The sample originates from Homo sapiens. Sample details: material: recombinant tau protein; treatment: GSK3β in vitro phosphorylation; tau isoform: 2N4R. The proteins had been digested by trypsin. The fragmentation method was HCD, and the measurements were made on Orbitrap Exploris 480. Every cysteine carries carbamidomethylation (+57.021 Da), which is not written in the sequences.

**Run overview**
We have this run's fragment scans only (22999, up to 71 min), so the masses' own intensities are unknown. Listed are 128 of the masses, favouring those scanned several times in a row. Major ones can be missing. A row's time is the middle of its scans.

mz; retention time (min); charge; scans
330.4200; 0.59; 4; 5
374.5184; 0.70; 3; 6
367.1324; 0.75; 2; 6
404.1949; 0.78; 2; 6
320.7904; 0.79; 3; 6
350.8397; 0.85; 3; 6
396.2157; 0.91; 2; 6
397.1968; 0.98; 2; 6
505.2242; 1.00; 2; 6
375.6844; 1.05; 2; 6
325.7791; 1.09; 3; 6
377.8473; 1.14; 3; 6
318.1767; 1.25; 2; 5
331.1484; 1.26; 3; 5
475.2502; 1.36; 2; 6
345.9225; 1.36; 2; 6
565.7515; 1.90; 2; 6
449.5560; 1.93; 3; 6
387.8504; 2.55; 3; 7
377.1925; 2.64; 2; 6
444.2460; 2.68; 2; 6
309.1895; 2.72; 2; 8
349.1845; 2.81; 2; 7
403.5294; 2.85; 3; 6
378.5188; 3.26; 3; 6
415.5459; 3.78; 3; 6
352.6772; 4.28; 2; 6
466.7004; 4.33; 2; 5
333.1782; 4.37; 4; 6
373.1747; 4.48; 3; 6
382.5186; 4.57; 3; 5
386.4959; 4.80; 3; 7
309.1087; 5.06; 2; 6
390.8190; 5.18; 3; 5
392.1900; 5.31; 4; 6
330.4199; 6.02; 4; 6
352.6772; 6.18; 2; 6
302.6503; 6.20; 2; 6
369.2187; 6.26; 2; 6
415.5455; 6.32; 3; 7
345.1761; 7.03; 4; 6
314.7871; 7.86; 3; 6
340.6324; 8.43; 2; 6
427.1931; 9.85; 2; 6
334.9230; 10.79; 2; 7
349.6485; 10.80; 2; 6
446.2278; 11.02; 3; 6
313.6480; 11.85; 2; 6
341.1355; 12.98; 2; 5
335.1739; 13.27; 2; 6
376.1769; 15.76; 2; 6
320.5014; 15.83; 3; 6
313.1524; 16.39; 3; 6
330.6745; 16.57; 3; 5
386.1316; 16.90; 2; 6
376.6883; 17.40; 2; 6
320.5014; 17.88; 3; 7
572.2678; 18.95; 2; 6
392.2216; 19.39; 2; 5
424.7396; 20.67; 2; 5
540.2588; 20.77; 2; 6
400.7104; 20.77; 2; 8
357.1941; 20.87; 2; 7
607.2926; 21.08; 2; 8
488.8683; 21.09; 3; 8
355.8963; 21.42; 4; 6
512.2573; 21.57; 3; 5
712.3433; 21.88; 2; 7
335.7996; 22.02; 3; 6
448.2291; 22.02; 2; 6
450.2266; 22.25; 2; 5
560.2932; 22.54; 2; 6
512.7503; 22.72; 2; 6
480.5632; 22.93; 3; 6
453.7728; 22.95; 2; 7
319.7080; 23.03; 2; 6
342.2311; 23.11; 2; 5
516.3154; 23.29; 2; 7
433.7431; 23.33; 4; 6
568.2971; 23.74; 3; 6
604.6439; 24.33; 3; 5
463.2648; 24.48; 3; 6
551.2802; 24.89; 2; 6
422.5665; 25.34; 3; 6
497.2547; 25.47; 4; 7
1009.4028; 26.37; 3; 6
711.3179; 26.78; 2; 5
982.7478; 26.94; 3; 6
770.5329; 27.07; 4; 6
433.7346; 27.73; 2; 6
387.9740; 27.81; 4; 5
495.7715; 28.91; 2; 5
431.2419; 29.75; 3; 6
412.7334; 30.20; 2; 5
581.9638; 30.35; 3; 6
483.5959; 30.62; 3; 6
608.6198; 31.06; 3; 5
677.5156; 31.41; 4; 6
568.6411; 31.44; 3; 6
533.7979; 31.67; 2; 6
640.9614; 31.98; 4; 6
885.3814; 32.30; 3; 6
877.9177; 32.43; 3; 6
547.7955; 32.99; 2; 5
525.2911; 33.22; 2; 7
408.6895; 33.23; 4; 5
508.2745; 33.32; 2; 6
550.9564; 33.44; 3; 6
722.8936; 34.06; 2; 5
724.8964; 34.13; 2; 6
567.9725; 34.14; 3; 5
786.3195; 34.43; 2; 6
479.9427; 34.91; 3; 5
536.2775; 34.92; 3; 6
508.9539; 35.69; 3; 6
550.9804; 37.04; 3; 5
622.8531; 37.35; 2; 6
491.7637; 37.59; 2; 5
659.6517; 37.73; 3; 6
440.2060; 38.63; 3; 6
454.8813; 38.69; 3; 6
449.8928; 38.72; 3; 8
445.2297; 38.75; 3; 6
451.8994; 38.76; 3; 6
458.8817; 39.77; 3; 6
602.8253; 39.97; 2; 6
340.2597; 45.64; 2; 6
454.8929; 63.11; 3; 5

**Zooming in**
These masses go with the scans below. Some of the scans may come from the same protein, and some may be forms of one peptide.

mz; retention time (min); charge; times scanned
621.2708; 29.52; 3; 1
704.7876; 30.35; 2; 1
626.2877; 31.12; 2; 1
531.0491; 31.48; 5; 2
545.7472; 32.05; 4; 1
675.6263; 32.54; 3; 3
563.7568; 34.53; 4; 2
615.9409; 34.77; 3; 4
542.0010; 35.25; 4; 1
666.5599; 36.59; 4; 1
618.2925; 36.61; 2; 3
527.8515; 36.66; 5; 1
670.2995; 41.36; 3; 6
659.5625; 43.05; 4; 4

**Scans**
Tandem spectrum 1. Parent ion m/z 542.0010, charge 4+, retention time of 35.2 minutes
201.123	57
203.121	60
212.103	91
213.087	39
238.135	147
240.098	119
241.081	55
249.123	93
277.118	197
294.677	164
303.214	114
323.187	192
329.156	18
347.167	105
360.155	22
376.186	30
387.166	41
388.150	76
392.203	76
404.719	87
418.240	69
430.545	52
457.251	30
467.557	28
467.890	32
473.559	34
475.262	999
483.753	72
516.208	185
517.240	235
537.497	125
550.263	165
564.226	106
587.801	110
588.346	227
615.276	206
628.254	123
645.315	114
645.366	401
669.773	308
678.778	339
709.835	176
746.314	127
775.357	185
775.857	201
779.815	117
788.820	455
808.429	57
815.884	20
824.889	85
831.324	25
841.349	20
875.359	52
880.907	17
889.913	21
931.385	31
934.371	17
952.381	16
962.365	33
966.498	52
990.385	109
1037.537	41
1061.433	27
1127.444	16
Proposed peptides:
#1 [-17.0265]-QEFEVMEDHAGTYGLGDRK | 0.90
Protein: Microtubule-associated protein tau (MAPT, P10636)
Annotation: 303.214 is y2+ +RK | 418.240 is y3+ +D | 475.262 is y4+ +G | 238.135 is y4++ | 588.346 is y5+ +L | 294.677 is y5++ | 645.366 is y6+ +G | 323.187 is y6++ | 808.429 is y7+ +Y | 404.719 is y7++ | 966.498 is y9+ +GT | 483.753 is y9++ | 1037.537 is y10+ +A | 587.801 is y11++ +H | 392.203 is y11+++ | 645.315 is y12++ +D | 430.545 is y12+++ | 709.835 is y13++ +E | 473.559 is y13+++ | 775.357 is y14++ +M | 517.240 is y14+++ | 824.889 is y15++ +V | 550.263 is y15+++ | 241.081 is b2+ +[-17.0265]-QE | 388.150 is b3+ +F | 457.251 is y4-H2O+ | 815.884 is y15-H2O++ | 213.087 is a2+ | 360.155 is a3+ | 537.497 is precursor-H2O++++ | 249.123 is int. EF-CO | 277.118 is int. EF | 329.156 is int. GDR | 376.186 is int. FEV | 775.857 is y14++ iso1

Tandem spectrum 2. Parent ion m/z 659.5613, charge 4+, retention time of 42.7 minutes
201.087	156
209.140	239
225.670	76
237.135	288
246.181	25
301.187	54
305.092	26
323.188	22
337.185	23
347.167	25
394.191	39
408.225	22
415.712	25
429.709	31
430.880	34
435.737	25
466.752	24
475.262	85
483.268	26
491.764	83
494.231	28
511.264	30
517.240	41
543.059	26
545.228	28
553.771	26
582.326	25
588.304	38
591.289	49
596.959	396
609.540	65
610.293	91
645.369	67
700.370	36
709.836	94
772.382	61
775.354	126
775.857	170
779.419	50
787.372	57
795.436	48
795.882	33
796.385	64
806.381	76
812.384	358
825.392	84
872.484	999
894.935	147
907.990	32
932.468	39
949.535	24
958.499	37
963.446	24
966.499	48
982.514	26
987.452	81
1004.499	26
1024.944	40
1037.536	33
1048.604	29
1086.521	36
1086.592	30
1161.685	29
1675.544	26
Against scan 1, this peptide measures about 470.24 Da heavier. Shared peaks include scan 1's y4+, y6+, y6++, y9+, y10+, y13++, y14++ and y14+++.
Proposed peptides:
#1 AEPRQEFEVMEDHAGTYGLGDRK | 0.90
Protein: Microtubule-associated protein tau (MAPT, P10636)
Annotation: 475.262 is y4+ | 645.369 is y6+ +GL | 323.188 is y6++ | 966.499 is y9+ +GTY | 1037.536 is y10+ +A | 709.836 is y13++ +EDH | 775.354 is y14++ +M | 517.240 is y14+++ | 812.384 is y21+++ | 609.540 is y21++++ | 201.087 is b2+ +AE | 429.709 is b7++ | 987.452 is b8+ +E | 494.231 is b8++ | 1086.521 is b9+ +V | 347.167 is b6-H2O++ | 511.264 is int. EPRQ | 787.372 is int. PRQEFE | 775.857 is y14++ iso1

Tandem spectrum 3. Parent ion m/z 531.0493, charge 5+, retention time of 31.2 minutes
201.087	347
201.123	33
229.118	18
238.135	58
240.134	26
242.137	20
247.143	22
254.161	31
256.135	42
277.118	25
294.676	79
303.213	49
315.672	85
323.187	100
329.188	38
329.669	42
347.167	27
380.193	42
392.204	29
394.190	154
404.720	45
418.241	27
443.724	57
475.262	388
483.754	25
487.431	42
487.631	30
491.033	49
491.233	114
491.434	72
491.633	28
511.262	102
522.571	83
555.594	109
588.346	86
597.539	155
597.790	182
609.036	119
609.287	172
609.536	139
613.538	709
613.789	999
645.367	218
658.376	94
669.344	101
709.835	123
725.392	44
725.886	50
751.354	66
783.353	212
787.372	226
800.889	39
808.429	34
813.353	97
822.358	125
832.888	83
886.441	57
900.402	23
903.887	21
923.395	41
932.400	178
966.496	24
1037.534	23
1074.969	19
Relative to scan 2, the neutral mass is about 15.99 Da heavier. Recurring here: that scan's b2+, y4+, y6+, y6++, y9+, y10+ and y13++. Moved by the same mass, divided by the ion's charge: scan 2's y14++ to 783.353, y14+++ to 522.571.
Proposed peptides:
#1 AEPRQEFEVM[+15.9949]EDHAGTYGLGDRK | 0.99
Protein: Microtubule-associated protein tau (MAPT, P10636)
Annotation: 303.213 is y2+ +RK | 418.241 is y3+ +D | 475.262 is y4+ +G | 238.135 is y4++ | 588.346 is y5+ +L | 294.676 is y5++ | 645.367 is y6+ +G | 323.187 is y6++ | 808.429 is y7+ +Y | 404.720 is y7++ | 966.496 is y9+ +GT | 483.754 is y9++ | 1037.534 is y10+ +A | 392.204 is y11+++ +H | 709.835 is y13++ +ED | 783.353 is y14++ +M[+15.9949] | 522.571 is y14+++ | 832.888 is y15++ +V | 555.594 is y15+++ | 491.033 is y21^5 | 201.087 is b2+ +AE | 751.354 is y14-CH4SO++ | 800.889 is y15-CH4SO++ | 347.167 is b6-H2O++ | 511.262 is int. EPRQ | 787.372 is int. PRQEFE | 491.233 is y21^5 iso1 | 491.434 is y21^5 iso2 | 491.633 is y21^5 iso3

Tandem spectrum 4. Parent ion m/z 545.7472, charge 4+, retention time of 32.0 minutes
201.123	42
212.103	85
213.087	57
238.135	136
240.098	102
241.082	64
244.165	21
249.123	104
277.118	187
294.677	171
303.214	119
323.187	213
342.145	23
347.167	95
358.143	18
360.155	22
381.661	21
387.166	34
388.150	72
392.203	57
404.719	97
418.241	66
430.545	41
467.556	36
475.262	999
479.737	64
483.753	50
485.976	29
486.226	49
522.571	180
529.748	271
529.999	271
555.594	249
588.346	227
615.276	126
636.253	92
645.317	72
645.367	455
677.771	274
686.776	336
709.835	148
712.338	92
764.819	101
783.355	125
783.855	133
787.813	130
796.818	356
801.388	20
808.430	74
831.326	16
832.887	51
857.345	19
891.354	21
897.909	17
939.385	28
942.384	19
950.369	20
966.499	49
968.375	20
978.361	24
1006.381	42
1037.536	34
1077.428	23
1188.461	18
Against scan 3, the neutral mass is about 471.25 Da lighter. The peaks in common include scan 3's y9++, y10+, y11+++, y13++, y14++, y14+++, y15++ and y15+++.
Proposed peptides:
#1 QEFE[-18.0106]VM[+15.9949]EDHAGTYGLGDRK | 0.90
Protein: Microtubule-associated protein tau (MAPT, P10636)
Annotation: 303.214 is y2+ +RK | 418.241 is y3+ +D | 475.262 is y4+ +G | 238.135 is y4++ | 588.346 is y5+ +L | 294.677 is y5++ | 645.367 is y6+ +G | 323.187 is y6++ | 808.430 is y7+ +Y | 404.719 is y7++ | 966.499 is y9+ +GT | 483.753 is y9++ | 1037.536 is y10+ +A | 392.203 is y11+++ +H | 645.317 is y12++ +D | 430.545 is y12+++ | 709.835 is y13++ +E | 783.355 is y14++ +M[+15.9949] | 522.571 is y14+++ | 832.887 is y15++ +V | 555.594 is y15+++ | 615.276 is b5+ | 891.354 is b7+ +M[+15.9949]E | 1006.381 is b8+ +D | 636.253 is b11++ +HAG | 686.776 is b12++ +T | 796.818 is b14++ +YG | 939.385 is b17++ +LGD | 240.098 is b2-H2O+ | 241.082 is b2-NH3+ | 387.166 is b3-H2O+ | 388.150 is b3-NH3+ | 942.384 is b8-CH4SO+ | 677.771 is b12-H2O++ | 787.813 is b14-H2O++ | 529.748 is precursor-CH4SO++++ | 249.123 is int. EF-CO | 277.118 is int. EF | 358.143 is int. E[-18.0106]VM[+15.9949] | 529.999 is precursor-CH4SO++++ iso1 | 783.855 is y14++ iso1

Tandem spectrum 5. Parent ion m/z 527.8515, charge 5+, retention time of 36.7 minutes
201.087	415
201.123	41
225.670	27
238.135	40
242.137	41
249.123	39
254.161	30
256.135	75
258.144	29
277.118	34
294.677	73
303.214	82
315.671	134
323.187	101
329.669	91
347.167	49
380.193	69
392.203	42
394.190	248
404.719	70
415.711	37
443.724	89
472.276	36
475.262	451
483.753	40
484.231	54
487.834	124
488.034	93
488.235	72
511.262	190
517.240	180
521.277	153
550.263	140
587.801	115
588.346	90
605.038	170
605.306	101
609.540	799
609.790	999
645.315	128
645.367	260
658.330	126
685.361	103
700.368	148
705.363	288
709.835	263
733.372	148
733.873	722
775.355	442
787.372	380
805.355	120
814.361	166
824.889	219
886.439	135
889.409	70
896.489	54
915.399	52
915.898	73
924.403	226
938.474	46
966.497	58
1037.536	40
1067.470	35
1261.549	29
The same neutral mass as scan 2, at another charge, but 6 min earlier. Shared peaks include that scan's y4+, y6+, y6++, y9+, y10+, y13++, y14++ and y14+++.
Proposed peptides:
#1 AEPRQEFEVMEDHAGTYGLGDRK | 0.99
Protein: Microtubule-associated protein tau (MAPT, P10636)
Annotation: 303.214 is y2+ +RK | 475.262 is y4+ +GD | 238.135 is y4++ | 588.346 is y5+ +L | 294.677 is y5++ | 645.367 is y6+ +G | 323.187 is y6++ | 404.719 is y7++ +Y | 966.497 is y9+ +GT | 483.753 is y9++ | 1037.536 is y10+ +A | 587.801 is y11++ +H | 392.203 is y11+++ | 645.315 is y12++ +D | 709.835 is y13++ +E | 775.355 is y14++ +M | 517.240 is y14+++ | 824.889 is y15++ +V | 550.263 is y15+++ | 889.409 is y16++ +E | 487.834 is y21^5 | 201.087 is b2+ +AE | 347.167 is b6-H2O++ | 511.262 is int. EPRQ | 658.330 is int. PRQEF | 787.372 is int. PRQEFE | 488.034 is y21^5 iso1 | 488.235 is y21^5 iso2

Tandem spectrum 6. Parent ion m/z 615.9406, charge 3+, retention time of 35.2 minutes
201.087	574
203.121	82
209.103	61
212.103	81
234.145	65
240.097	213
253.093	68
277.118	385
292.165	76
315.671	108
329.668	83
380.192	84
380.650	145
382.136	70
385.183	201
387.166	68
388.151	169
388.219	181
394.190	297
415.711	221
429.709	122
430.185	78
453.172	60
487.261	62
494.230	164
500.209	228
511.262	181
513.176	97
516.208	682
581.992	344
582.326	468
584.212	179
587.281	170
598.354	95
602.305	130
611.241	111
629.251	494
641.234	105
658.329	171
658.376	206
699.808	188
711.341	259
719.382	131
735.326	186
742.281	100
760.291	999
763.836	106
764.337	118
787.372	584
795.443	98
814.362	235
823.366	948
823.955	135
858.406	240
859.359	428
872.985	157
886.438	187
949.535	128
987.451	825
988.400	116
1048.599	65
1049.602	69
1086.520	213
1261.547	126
Compared with scan 2, this peptide measures about 789.42 Da lighter. Shared peaks include scan 2's b2+, b7++, b8+, b8++ and b9+. Moved by the same mass, divided by the ion's charge: that scan's y14++ to 380.650 (y7++ here).
Proposed peptides:
#1 AEPRQEFEVMEDHAGT | 0.99
Protein: Microtubule-associated protein tau (MAPT, P10636)
Annotation: 385.183 is y4+ | 500.209 is y5+ +D | 629.251 is y6+ +E | 760.291 is y7+ +M | 380.650 is y7++ | 859.359 is y8+ +V | 430.185 is y8++ | 988.400 is y9+ +E | 823.366 is y14++ | 201.087 is b2+ +AE | 711.341 is b6+ | 858.406 is b7+ +F | 429.709 is b7++ | 987.451 is b8+ +E | 494.230 is b8++ | 1086.520 is b9+ +V | 611.241 is y6-H2O+ | 742.281 is y7-H2O+ | 814.362 is y14-H2O++ | 209.103 is int. HA | 253.093 is int. DH | 277.118 is int. EF | 382.136 is int. EDH | 453.172 is int. EDHA | 511.262 is int. EPRQ | 513.176 is int. MEDH | 658.329 is int. PRQEF | 787.372 is int. PRQEFE

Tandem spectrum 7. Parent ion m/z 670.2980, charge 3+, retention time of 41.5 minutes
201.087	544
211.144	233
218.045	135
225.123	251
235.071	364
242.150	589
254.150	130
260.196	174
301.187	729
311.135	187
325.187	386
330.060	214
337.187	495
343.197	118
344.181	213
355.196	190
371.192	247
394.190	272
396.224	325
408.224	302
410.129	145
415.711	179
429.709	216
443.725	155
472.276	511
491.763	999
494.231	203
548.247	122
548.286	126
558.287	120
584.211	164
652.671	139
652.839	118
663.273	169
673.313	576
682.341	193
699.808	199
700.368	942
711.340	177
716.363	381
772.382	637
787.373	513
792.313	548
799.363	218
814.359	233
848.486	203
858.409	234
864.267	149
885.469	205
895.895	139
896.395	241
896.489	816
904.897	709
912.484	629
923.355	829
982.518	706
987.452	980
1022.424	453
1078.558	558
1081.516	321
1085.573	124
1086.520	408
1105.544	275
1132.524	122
Compared with scan 6, the neutral mass is about 163.07 Da heavier. Shared peaks include that scan's b2+, b6+, b7+, b7++, b8+, b8++ and b9+. Shifted by that mass: that scan's y4+ to 548.247 (y5+ here), y5+ to 663.273 (y6+ here), y6+ to 792.313 (y7+ here), y7+ to 923.355 (y8+ here), y8+ to 1022.424 (y9+ here).
Proposed peptides:
#1 AEPRQEFEVMEDHAGTY | 0.99
Protein: Microtubule-associated protein tau (MAPT, P10636)
Annotation: 548.247 is y5+ | 663.273 is y6+ +D | 792.313 is y7+ +E | 923.355 is y8+ +M | 1022.424 is y9+ +V | 904.897 is y15++ | 201.087 is b2+ +AE | 711.340 is b6+ | 858.409 is b7+ +F | 429.709 is b7++ | 987.452 is b8+ +E | 494.231 is b8++ | 1086.520 is b9+ +V | 895.895 is y15-H2O++ | 787.373 is int. PRQEFE | 896.395 is y15-H2O++ iso1

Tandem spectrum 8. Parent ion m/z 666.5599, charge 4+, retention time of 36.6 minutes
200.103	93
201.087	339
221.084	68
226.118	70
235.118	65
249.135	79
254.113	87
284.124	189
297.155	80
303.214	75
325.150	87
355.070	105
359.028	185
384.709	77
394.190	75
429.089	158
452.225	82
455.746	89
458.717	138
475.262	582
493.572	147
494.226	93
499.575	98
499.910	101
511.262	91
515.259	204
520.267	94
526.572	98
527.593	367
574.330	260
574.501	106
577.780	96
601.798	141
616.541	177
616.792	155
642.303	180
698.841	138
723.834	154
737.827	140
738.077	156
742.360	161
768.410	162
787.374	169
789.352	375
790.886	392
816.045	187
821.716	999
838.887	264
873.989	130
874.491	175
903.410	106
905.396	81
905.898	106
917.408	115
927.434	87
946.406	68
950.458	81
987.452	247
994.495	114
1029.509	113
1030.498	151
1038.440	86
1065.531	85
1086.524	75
Compared with scan 5, the neutral mass is about 27.99 Da heavier. The peaks in common include that scan's b2+, y2+ and y4+. Moved by the same mass, divided by the ion's charge: scan 5's y9+ to 994.495, y10+ to 1065.531, y11++ to 601.798, y13++ to 723.834, y14++ to 789.352.
Proposed peptides:
#1 AEPRQEFEVMEDHAGT[+27.9949]YGLGDRK | 0.85
Protein: Microtubule-associated protein tau (MAPT, P10636)
Annotation: 303.214 is y2+ +RK | 475.262 is y4+ +GD | 994.495 is y9+ | 1065.531 is y10+ +A | 601.798 is y11++ +H | 723.834 is y13++ +ED | 789.352 is y14++ +M | 526.572 is y14+++ | 838.887 is y15++ +V | 903.410 is y16++ +E | 821.716 is y21+++ | 616.541 is y21++++ | 201.087 is b2+ +AE | 987.452 is b8+ | 494.226 is b8++ | 1086.524 is b9+ +V | 1038.440 is b18++ | 511.262 is int. EPRQ | 787.374 is int. PRQEFE | 616.792 is y21++++ iso1

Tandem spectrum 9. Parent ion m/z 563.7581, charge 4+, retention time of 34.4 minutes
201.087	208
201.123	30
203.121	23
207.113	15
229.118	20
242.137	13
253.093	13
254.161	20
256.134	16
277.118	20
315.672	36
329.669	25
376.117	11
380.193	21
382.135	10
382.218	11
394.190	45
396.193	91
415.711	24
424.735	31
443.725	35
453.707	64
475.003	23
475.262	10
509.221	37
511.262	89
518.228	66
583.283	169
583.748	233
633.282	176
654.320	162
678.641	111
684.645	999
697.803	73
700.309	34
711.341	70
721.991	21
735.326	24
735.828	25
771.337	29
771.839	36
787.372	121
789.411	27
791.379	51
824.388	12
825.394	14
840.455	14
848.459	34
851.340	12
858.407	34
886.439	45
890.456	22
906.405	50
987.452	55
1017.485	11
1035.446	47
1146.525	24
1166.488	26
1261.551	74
Relative to scan 3, the neutral mass is about 399.21 Da lighter. Recurring here: scan 3's b2+. Shifted by that mass, divided by the ion's charge: that scan's y14++ to 583.748 (y11++ here), y15++ to 633.282 (y12++ here).
Proposed peptides:
#1 AEPRQEFEVMEDH[+15.9949]AGTYGLG | 0.75
Protein: Microtubule-associated protein tau (MAPT, P10636), if the peptide is right
Annotation: 791.379 is y8+ | 396.193 is y8++ | 906.405 is y9+ +D | 453.707 is y9++ | 1035.446 is y10+ +E | 518.228 is y10++ | 1166.488 is y11+ +M | 583.748 is y11++ | 633.282 is y12++ +V | 697.803 is y13++ +E | 771.337 is y14++ +F | 684.645 is y18+++ | 201.087 is b2+ +AE | 711.341 is b6+ | 858.407 is b7+ +F | 987.452 is b8+ +E | 509.221 is y10-H2O++ | 201.123 is int. EV-CO | 229.118 is int. EV | 254.161 is int. PR | 277.118 is int. EF | 771.839 is y14++ iso1

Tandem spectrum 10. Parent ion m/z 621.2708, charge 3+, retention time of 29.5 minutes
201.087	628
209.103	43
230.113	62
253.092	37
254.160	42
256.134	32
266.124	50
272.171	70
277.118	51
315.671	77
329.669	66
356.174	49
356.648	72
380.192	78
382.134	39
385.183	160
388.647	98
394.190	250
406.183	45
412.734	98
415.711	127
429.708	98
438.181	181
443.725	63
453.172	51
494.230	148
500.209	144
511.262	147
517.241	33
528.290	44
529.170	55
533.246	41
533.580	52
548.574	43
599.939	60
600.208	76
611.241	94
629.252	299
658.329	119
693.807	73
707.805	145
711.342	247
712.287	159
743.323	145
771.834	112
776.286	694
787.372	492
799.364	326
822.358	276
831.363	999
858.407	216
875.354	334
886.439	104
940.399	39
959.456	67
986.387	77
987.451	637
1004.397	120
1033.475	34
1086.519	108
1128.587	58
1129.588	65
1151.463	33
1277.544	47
Against scan 6, the neutral mass is about 15.99 Da heavier. The peaks in common include that scan's b7+, b7++, b8+, b8++, b9+, y4+, y5+ and y6+. Moved by the same mass, divided by the ion's charge: scan 6's y7+ to 776.286, y7++ to 388.647, y8+ to 875.354, y8++ to 438.181, y9+ to 1004.397.
Proposed peptides:
#1 AEPRQEFEVM[+15.9949]EDHAGT | 0.99
Protein: Microtubule-associated protein tau (MAPT, P10636)
Annotation: 385.183 is y4+ | 500.209 is y5+ +D | 629.252 is y6+ +E | 776.286 is y7+ +M[+15.9949] | 388.647 is y7++ | 875.354 is y8+ +V | 438.181 is y8++ | 1004.397 is y9+ +E | 1151.463 is y10+ +F | 831.363 is y14++ | 201.087 is b2+ +AE | 711.342 is b6+ | 356.174 is b6++ | 858.407 is b7+ +F | 429.708 is b7++ | 987.451 is b8+ +E | 494.230 is b8++ | 1086.519 is b9+ +V | 230.113 is y3-H2O+ | 611.241 is y6-H2O+ | 712.287 is y7-CH4SO+ | 356.648 is y7-CH4SO++ | 406.183 is y8-CH4SO++ | 940.399 is y9-CH4SO+ | 986.387 is y9-H2O+ | 799.364 is y14-CH4SO++ | 822.358 is y14-H2O++ | 959.456 is a8+ | 599.939 is precursor-CH4SO+++ | 209.103 is int. HA | 253.092 is int. DH | 254.160 is int. PR | 266.124 is int. HAG | 277.118 is int. EF | 382.134 is int. EDH | 453.172 is int. EDHA | 511.262 is int. EPRQ | 529.170 is int. M[+15.9949]EDH | 658.329 is int. PRQEF | 787.372 is int. PRQEFE

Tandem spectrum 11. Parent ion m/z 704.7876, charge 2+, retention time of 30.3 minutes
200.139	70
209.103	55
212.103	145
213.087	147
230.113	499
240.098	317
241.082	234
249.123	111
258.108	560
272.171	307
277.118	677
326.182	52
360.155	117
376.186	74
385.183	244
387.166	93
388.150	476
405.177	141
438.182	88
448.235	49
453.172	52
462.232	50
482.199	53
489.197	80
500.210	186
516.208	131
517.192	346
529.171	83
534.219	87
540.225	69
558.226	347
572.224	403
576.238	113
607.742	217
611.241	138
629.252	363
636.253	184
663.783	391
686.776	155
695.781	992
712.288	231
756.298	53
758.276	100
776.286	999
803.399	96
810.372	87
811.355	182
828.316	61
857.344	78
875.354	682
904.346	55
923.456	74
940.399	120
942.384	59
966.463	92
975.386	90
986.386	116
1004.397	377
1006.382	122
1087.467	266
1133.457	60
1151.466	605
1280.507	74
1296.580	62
Against scan 10, the neutral mass is about 453.23 Da lighter. Shared peaks include scan 10's y4+, y5+, y6+, y7+, y8+, y8++, y9+ and y10+. Moved by the same mass: that scan's b6+ to 258.108 (b2+ here), b7+ to 405.177 (b3+ here), b8+ to 534.219 (b4+ here).
Proposed peptides:
#1 QEFEVM[+15.9949]EDHAGT | 0.99
Protein: Microtubule-associated protein tau (MAPT, P10636)
Annotation: 385.183 is y4+ | 500.210 is y5+ +D | 629.252 is y6+ +E | 776.286 is y7+ +M[+15.9949] | 875.354 is y8+ +V | 438.182 is y8++ | 1004.397 is y9+ +E | 1151.466 is y10+ +F | 576.238 is y10++ | 1280.507 is y11+ +E | 258.108 is b2+ +QE | 405.177 is b3+ +F | 534.219 is b4+ +E | 482.199 is y5-H2O+ | 611.241 is y6-H2O+ | 712.288 is y7-CH4SO+ | 758.276 is y7-H2O+ | 811.355 is y8-CH4SO+ | 857.344 is y8-H2O+ | 940.399 is y9-CH4SO+ | 986.386 is y9-H2O+ | 1087.467 is y10-CH4SO+ | 1133.457 is y10-H2O+ | 240.098 is b2-H2O+ | 241.082 is b2-NH3+ | 387.166 is b3-H2O+ | 388.150 is b3-NH3+ | 516.208 is b4-H2O+ | 517.192 is b4-NH3+ | 1006.382 is b8-H2O+ | 572.224 is b9-H2O++ | 607.742 is b10-H2O++ | 636.253 is b11-H2O++ | 230.113 is a2+ | 695.781 is precursor-H2O++ | 209.103 is int. HA | 249.123 is int. EF-CO | 277.118 is int. EF | 376.186 is int. FEV | 453.172 is int. EDHA | 529.171 is int. M[+15.9949]EDH

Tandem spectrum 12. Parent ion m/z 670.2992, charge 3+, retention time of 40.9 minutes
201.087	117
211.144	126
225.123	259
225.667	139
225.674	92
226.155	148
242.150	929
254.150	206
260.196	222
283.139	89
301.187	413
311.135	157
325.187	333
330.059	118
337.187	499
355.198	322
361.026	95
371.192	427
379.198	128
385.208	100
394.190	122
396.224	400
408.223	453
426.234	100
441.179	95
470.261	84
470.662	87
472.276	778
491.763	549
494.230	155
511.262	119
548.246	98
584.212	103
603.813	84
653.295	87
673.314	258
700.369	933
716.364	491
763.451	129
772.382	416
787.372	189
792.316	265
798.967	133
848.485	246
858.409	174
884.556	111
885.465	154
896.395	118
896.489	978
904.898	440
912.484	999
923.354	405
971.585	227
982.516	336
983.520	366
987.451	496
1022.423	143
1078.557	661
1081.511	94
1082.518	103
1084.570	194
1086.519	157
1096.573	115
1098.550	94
The same precursor as scan 7. The peaks in common include scan 7's b8+, b8++, b9+, y5+, y7+, y8+, y9+ and y15++.
Proposed peptides:
#1 AEPRQEFEVMEDHAGTY | 0.90
Protein: Microtubule-associated protein tau (MAPT, P10636)
Annotation: 548.246 is y5+ | 792.316 is y7+ +ED | 923.354 is y8+ +M | 1022.423 is y9+ +V | 904.898 is y15++ | 201.087 is b2+ +AE | 858.409 is b7+ | 987.451 is b8+ +E | 494.230 is b8++ | 1086.519 is b9+ +V | 283.139 is b5-NH3++

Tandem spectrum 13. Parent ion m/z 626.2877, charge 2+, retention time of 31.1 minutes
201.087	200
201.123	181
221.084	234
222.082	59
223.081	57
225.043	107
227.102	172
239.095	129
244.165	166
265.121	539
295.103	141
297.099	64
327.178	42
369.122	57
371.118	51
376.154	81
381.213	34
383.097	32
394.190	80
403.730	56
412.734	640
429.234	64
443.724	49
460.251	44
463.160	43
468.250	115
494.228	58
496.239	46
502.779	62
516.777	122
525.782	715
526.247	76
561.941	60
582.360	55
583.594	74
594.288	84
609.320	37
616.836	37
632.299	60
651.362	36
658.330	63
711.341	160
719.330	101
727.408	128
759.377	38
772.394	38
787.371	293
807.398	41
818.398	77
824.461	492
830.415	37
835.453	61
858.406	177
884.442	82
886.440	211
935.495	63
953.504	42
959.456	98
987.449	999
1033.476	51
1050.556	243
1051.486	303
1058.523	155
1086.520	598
Compared with scan 10, this peptide measures about 610.23 Da lighter. The peaks in common include scan 10's b2+, b6+, b7+, b8+, b8++ and b9+. Moved by the same mass, divided by the ion's charge: scan 10's y8+ to 265.121 (y2+ here), y14++ to 526.247 (y8++ here).
Proposed peptides:
#1 AEPRQEFEVM[+15.9949] | 0.98
Protein: Microtubule-associated protein tau (MAPT, P10636)
Annotation: 265.121 is y2+ +VM[+15.9949] | 1051.486 is y8+ | 526.247 is y8++ | 201.087 is b2+ +AE | 711.341 is b6+ | 858.406 is b7+ +F | 987.449 is b8+ +E | 494.228 is b8++ | 1086.520 is b9+ +V | 201.123 is y2-CH4SO+ | 376.154 is y3-H2O+ | 1033.476 is y8-H2O+ | 830.415 is a7+ | 959.456 is a8+ | 1058.523 is a9+ | 594.288 is precursor-CH4SO++ | 658.330 is int. PRQEF | 787.371 is int. PRQEFE

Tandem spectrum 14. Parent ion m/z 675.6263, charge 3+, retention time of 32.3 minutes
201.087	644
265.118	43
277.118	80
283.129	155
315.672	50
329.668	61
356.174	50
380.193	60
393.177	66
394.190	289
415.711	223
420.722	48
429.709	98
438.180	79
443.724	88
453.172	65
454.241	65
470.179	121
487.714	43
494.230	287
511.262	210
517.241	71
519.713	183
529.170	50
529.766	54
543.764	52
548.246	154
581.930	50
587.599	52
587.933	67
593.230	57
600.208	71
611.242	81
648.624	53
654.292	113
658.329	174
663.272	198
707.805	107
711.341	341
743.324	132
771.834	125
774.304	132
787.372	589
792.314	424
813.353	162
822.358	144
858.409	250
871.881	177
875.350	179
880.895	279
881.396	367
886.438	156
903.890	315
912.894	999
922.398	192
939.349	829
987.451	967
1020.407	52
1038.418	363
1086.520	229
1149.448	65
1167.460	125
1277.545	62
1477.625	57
Compared with scan 12, the neutral mass is about 15.98 Da heavier. Shared peaks include scan 12's b2+, b7+, b8+, b8++, b9+, y5+ and y7+. Shifted by that mass, divided by the ion's charge: that scan's y8+ to 939.349, y9+ to 1038.418, y15++ to 912.894.
Proposed peptides:
#1 AEPRQEFEVM[+15.9949]EDHAGTY | 0.99
Protein: Microtubule-associated protein tau (MAPT, P10636)
Annotation: 283.129 is y2+ +TY | 548.246 is y5+ +HAG | 663.272 is y6+ +D | 792.314 is y7+ +E | 939.349 is y8+ +M[+15.9949] | 470.179 is y8++ | 1038.418 is y9+ +V | 519.713 is y9++ | 1167.460 is y10+ +E | 912.894 is y15++ | 201.087 is b2+ +AE | 454.241 is b4+ +PR | 711.341 is b6+ +QE | 356.174 is b6++ | 858.409 is b7+ +F | 429.709 is b7++ | 987.451 is b8+ +E | 494.230 is b8++ | 1086.520 is b9+ +V | 543.764 is b9++ | 1477.625 is b12+ +M[+15.9949]ED | 871.881 is b15++ +HAG | 922.398 is b16++ +T | 265.118 is y2-H2O+ | 393.177 is y4-H2O+ | 774.304 is y7-H2O+ | 875.350 is y8-CH4SO+ | 438.180 is y8-CH4SO++ | 1020.407 is y9-H2O+ | 487.714 is y9-CH4SO++ | 1149.448 is y10-H2O+ | 880.895 is y15-CH4SO++ | 903.890 is y15-H2O++ | 654.292 is precursor-CH4SO+++ | 277.118 is int. EF | 453.172 is int. EDHA | 511.262 is int. EPRQ | 529.170 is int. M[+15.9949]EDH | 658.329 is int. PRQEF | 787.372 is int. PRQEFE | 881.396 is y15-CH4SO++ iso1

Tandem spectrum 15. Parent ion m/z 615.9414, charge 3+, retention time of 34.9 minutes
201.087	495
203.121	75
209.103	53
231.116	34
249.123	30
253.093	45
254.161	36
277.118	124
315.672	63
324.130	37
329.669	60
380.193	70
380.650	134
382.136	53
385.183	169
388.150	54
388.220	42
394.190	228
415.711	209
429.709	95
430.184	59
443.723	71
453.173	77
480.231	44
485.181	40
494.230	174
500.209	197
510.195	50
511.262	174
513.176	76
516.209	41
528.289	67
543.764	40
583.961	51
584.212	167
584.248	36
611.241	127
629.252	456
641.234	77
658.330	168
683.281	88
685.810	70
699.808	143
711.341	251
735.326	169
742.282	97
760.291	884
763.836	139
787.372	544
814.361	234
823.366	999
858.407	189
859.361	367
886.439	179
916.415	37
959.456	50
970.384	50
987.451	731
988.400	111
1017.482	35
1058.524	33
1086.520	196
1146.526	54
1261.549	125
The same precursor as scan 6 and at about the same time. Recurring here: scan 6's y5+, y6+, y7+, y7++, y8+, y8++, y9+ and y14++.
Proposed peptides:
#1 AEPRQEFEVMEDHAGT | 0.99
Protein: Microtubule-associated protein tau (MAPT, P10636)
Annotation: 385.183 is y4+ | 500.209 is y5+ +D | 629.252 is y6+ +E | 760.291 is y7+ +M | 380.650 is y7++ | 859.361 is y8+ +V | 430.184 is y8++ | 988.400 is y9+ +E | 823.366 is y14++ | 201.087 is b2+ +AE | 711.341 is b6+ | 858.407 is b7+ +F | 429.709 is b7++ | 987.451 is b8+ +E | 494.230 is b8++ | 1086.520 is b9+ +V | 543.764 is b9++ | 611.241 is y6-H2O+ | 742.282 is y7-H2O+ | 970.384 is y9-H2O+ | 814.361 is y14-H2O++ | 959.456 is a8+ | 1058.524 is a9+ | 203.121 is int. VM-CO | 209.103 is int. HA | 231.116 is int. VM | 249.123 is int. EF-CO | 253.093 is int. DH | 254.161 is int. PR | 277.118 is int. EF | 324.130 is int. DHA | 382.136 is int. EDH | 453.173 is int. EDHA | 511.262 is int. EPRQ | 513.176 is int. MEDH | 658.330 is int. PRQEF | 787.372 is int. PRQEFE

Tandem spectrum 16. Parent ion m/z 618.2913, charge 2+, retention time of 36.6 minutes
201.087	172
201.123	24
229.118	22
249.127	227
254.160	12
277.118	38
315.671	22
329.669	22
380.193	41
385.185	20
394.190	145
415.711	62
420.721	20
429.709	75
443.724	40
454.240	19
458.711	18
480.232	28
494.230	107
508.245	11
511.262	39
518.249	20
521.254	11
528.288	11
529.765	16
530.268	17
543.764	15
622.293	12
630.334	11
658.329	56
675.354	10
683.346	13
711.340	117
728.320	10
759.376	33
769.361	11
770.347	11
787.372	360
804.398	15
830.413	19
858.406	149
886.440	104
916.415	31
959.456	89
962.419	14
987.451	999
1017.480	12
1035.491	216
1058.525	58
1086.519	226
Against scan 13, the neutral mass is about 15.99 Da lighter. Shared peaks include scan 13's b2+, b6+, b7+, b8+, b8++ and b9+. Moved by the same mass, divided by the ion's charge: scan 13's y2+ to 249.127, y8+ to 1035.491, y8++ to 518.249.
Proposed peptides:
#1 AEPRQEFEVM | 0.99
Protein: Microtubule-associated protein tau (MAPT, P10636)
Annotation: 249.127 is y2+ +VM | 1035.491 is y8+ | 518.249 is y8++ | 201.087 is b2+ +AE | 454.240 is b4+ +PR | 711.340 is b6+ +QE | 858.406 is b7+ +F | 429.709 is b7++ | 987.451 is b8+ +E | 494.230 is b8++ | 1086.519 is b9+ +V | 543.764 is b9++ | 1017.480 is y8-H2O+ | 683.346 is a6+ | 830.413 is a7+ | 959.456 is a8+ | 1058.525 is a9+ | 201.123 is int. EV-CO | 229.118 is int. EV | 254.160 is int. PR | 277.118 is int. EF | 511.262 is int. EPRQ | 658.329 is int. PRQEF | 787.372 is int. PRQEFE

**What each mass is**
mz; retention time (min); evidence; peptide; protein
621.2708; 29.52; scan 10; AEPRQEFEVM[+15.9949]EDHAGT; MAPT
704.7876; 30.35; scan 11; QEFEVM[+15.9949]EDHAGT; MAPT
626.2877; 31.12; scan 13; AEPRQEFEVM[+15.9949]; MAPT
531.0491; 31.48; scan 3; AEPRQEFEVM[+15.9949]EDHAGTYGLGDRK; MAPT
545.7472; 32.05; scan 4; QEFE[-18.0106]VM[+15.9949]EDHAGTYGLGDRK; MAPT
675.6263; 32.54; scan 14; AEPRQEFEVM[+15.9949]EDHAGTY; MAPT
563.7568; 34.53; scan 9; AEPRQEFEVMEDH[+15.9949]AGTYGLG (uncertain); MAPT, if the peptide is right
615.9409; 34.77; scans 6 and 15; AEPRQEFEVMEDHAGT; MAPT
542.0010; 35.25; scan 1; [-17.0265]-QEFEVMEDHAGTYGLGDRK; MAPT
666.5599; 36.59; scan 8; AEPRQEFEVMEDHAGT[+27.9949]YGLGDRK; MAPT
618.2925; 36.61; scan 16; AEPRQEFEVM; MAPT
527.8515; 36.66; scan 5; AEPRQEFEVMEDHAGTYGLGDRK; MAPT
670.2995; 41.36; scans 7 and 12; AEPRQEFEVMEDHAGTY; MAPT
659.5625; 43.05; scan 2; AEPRQEFEVMEDHAGTYGLGDRK; MAPT

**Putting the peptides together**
- Scans 1, 2, 3, 4, 5, 6, 7, 8, 10, 11, 12, 13, 14, 15 and 16: 6 peptides of Microtubule-associated protein tau (MAPT, P10636). These scans cover residues 2-24 of its 758 residues. Scan 9 may belong here too.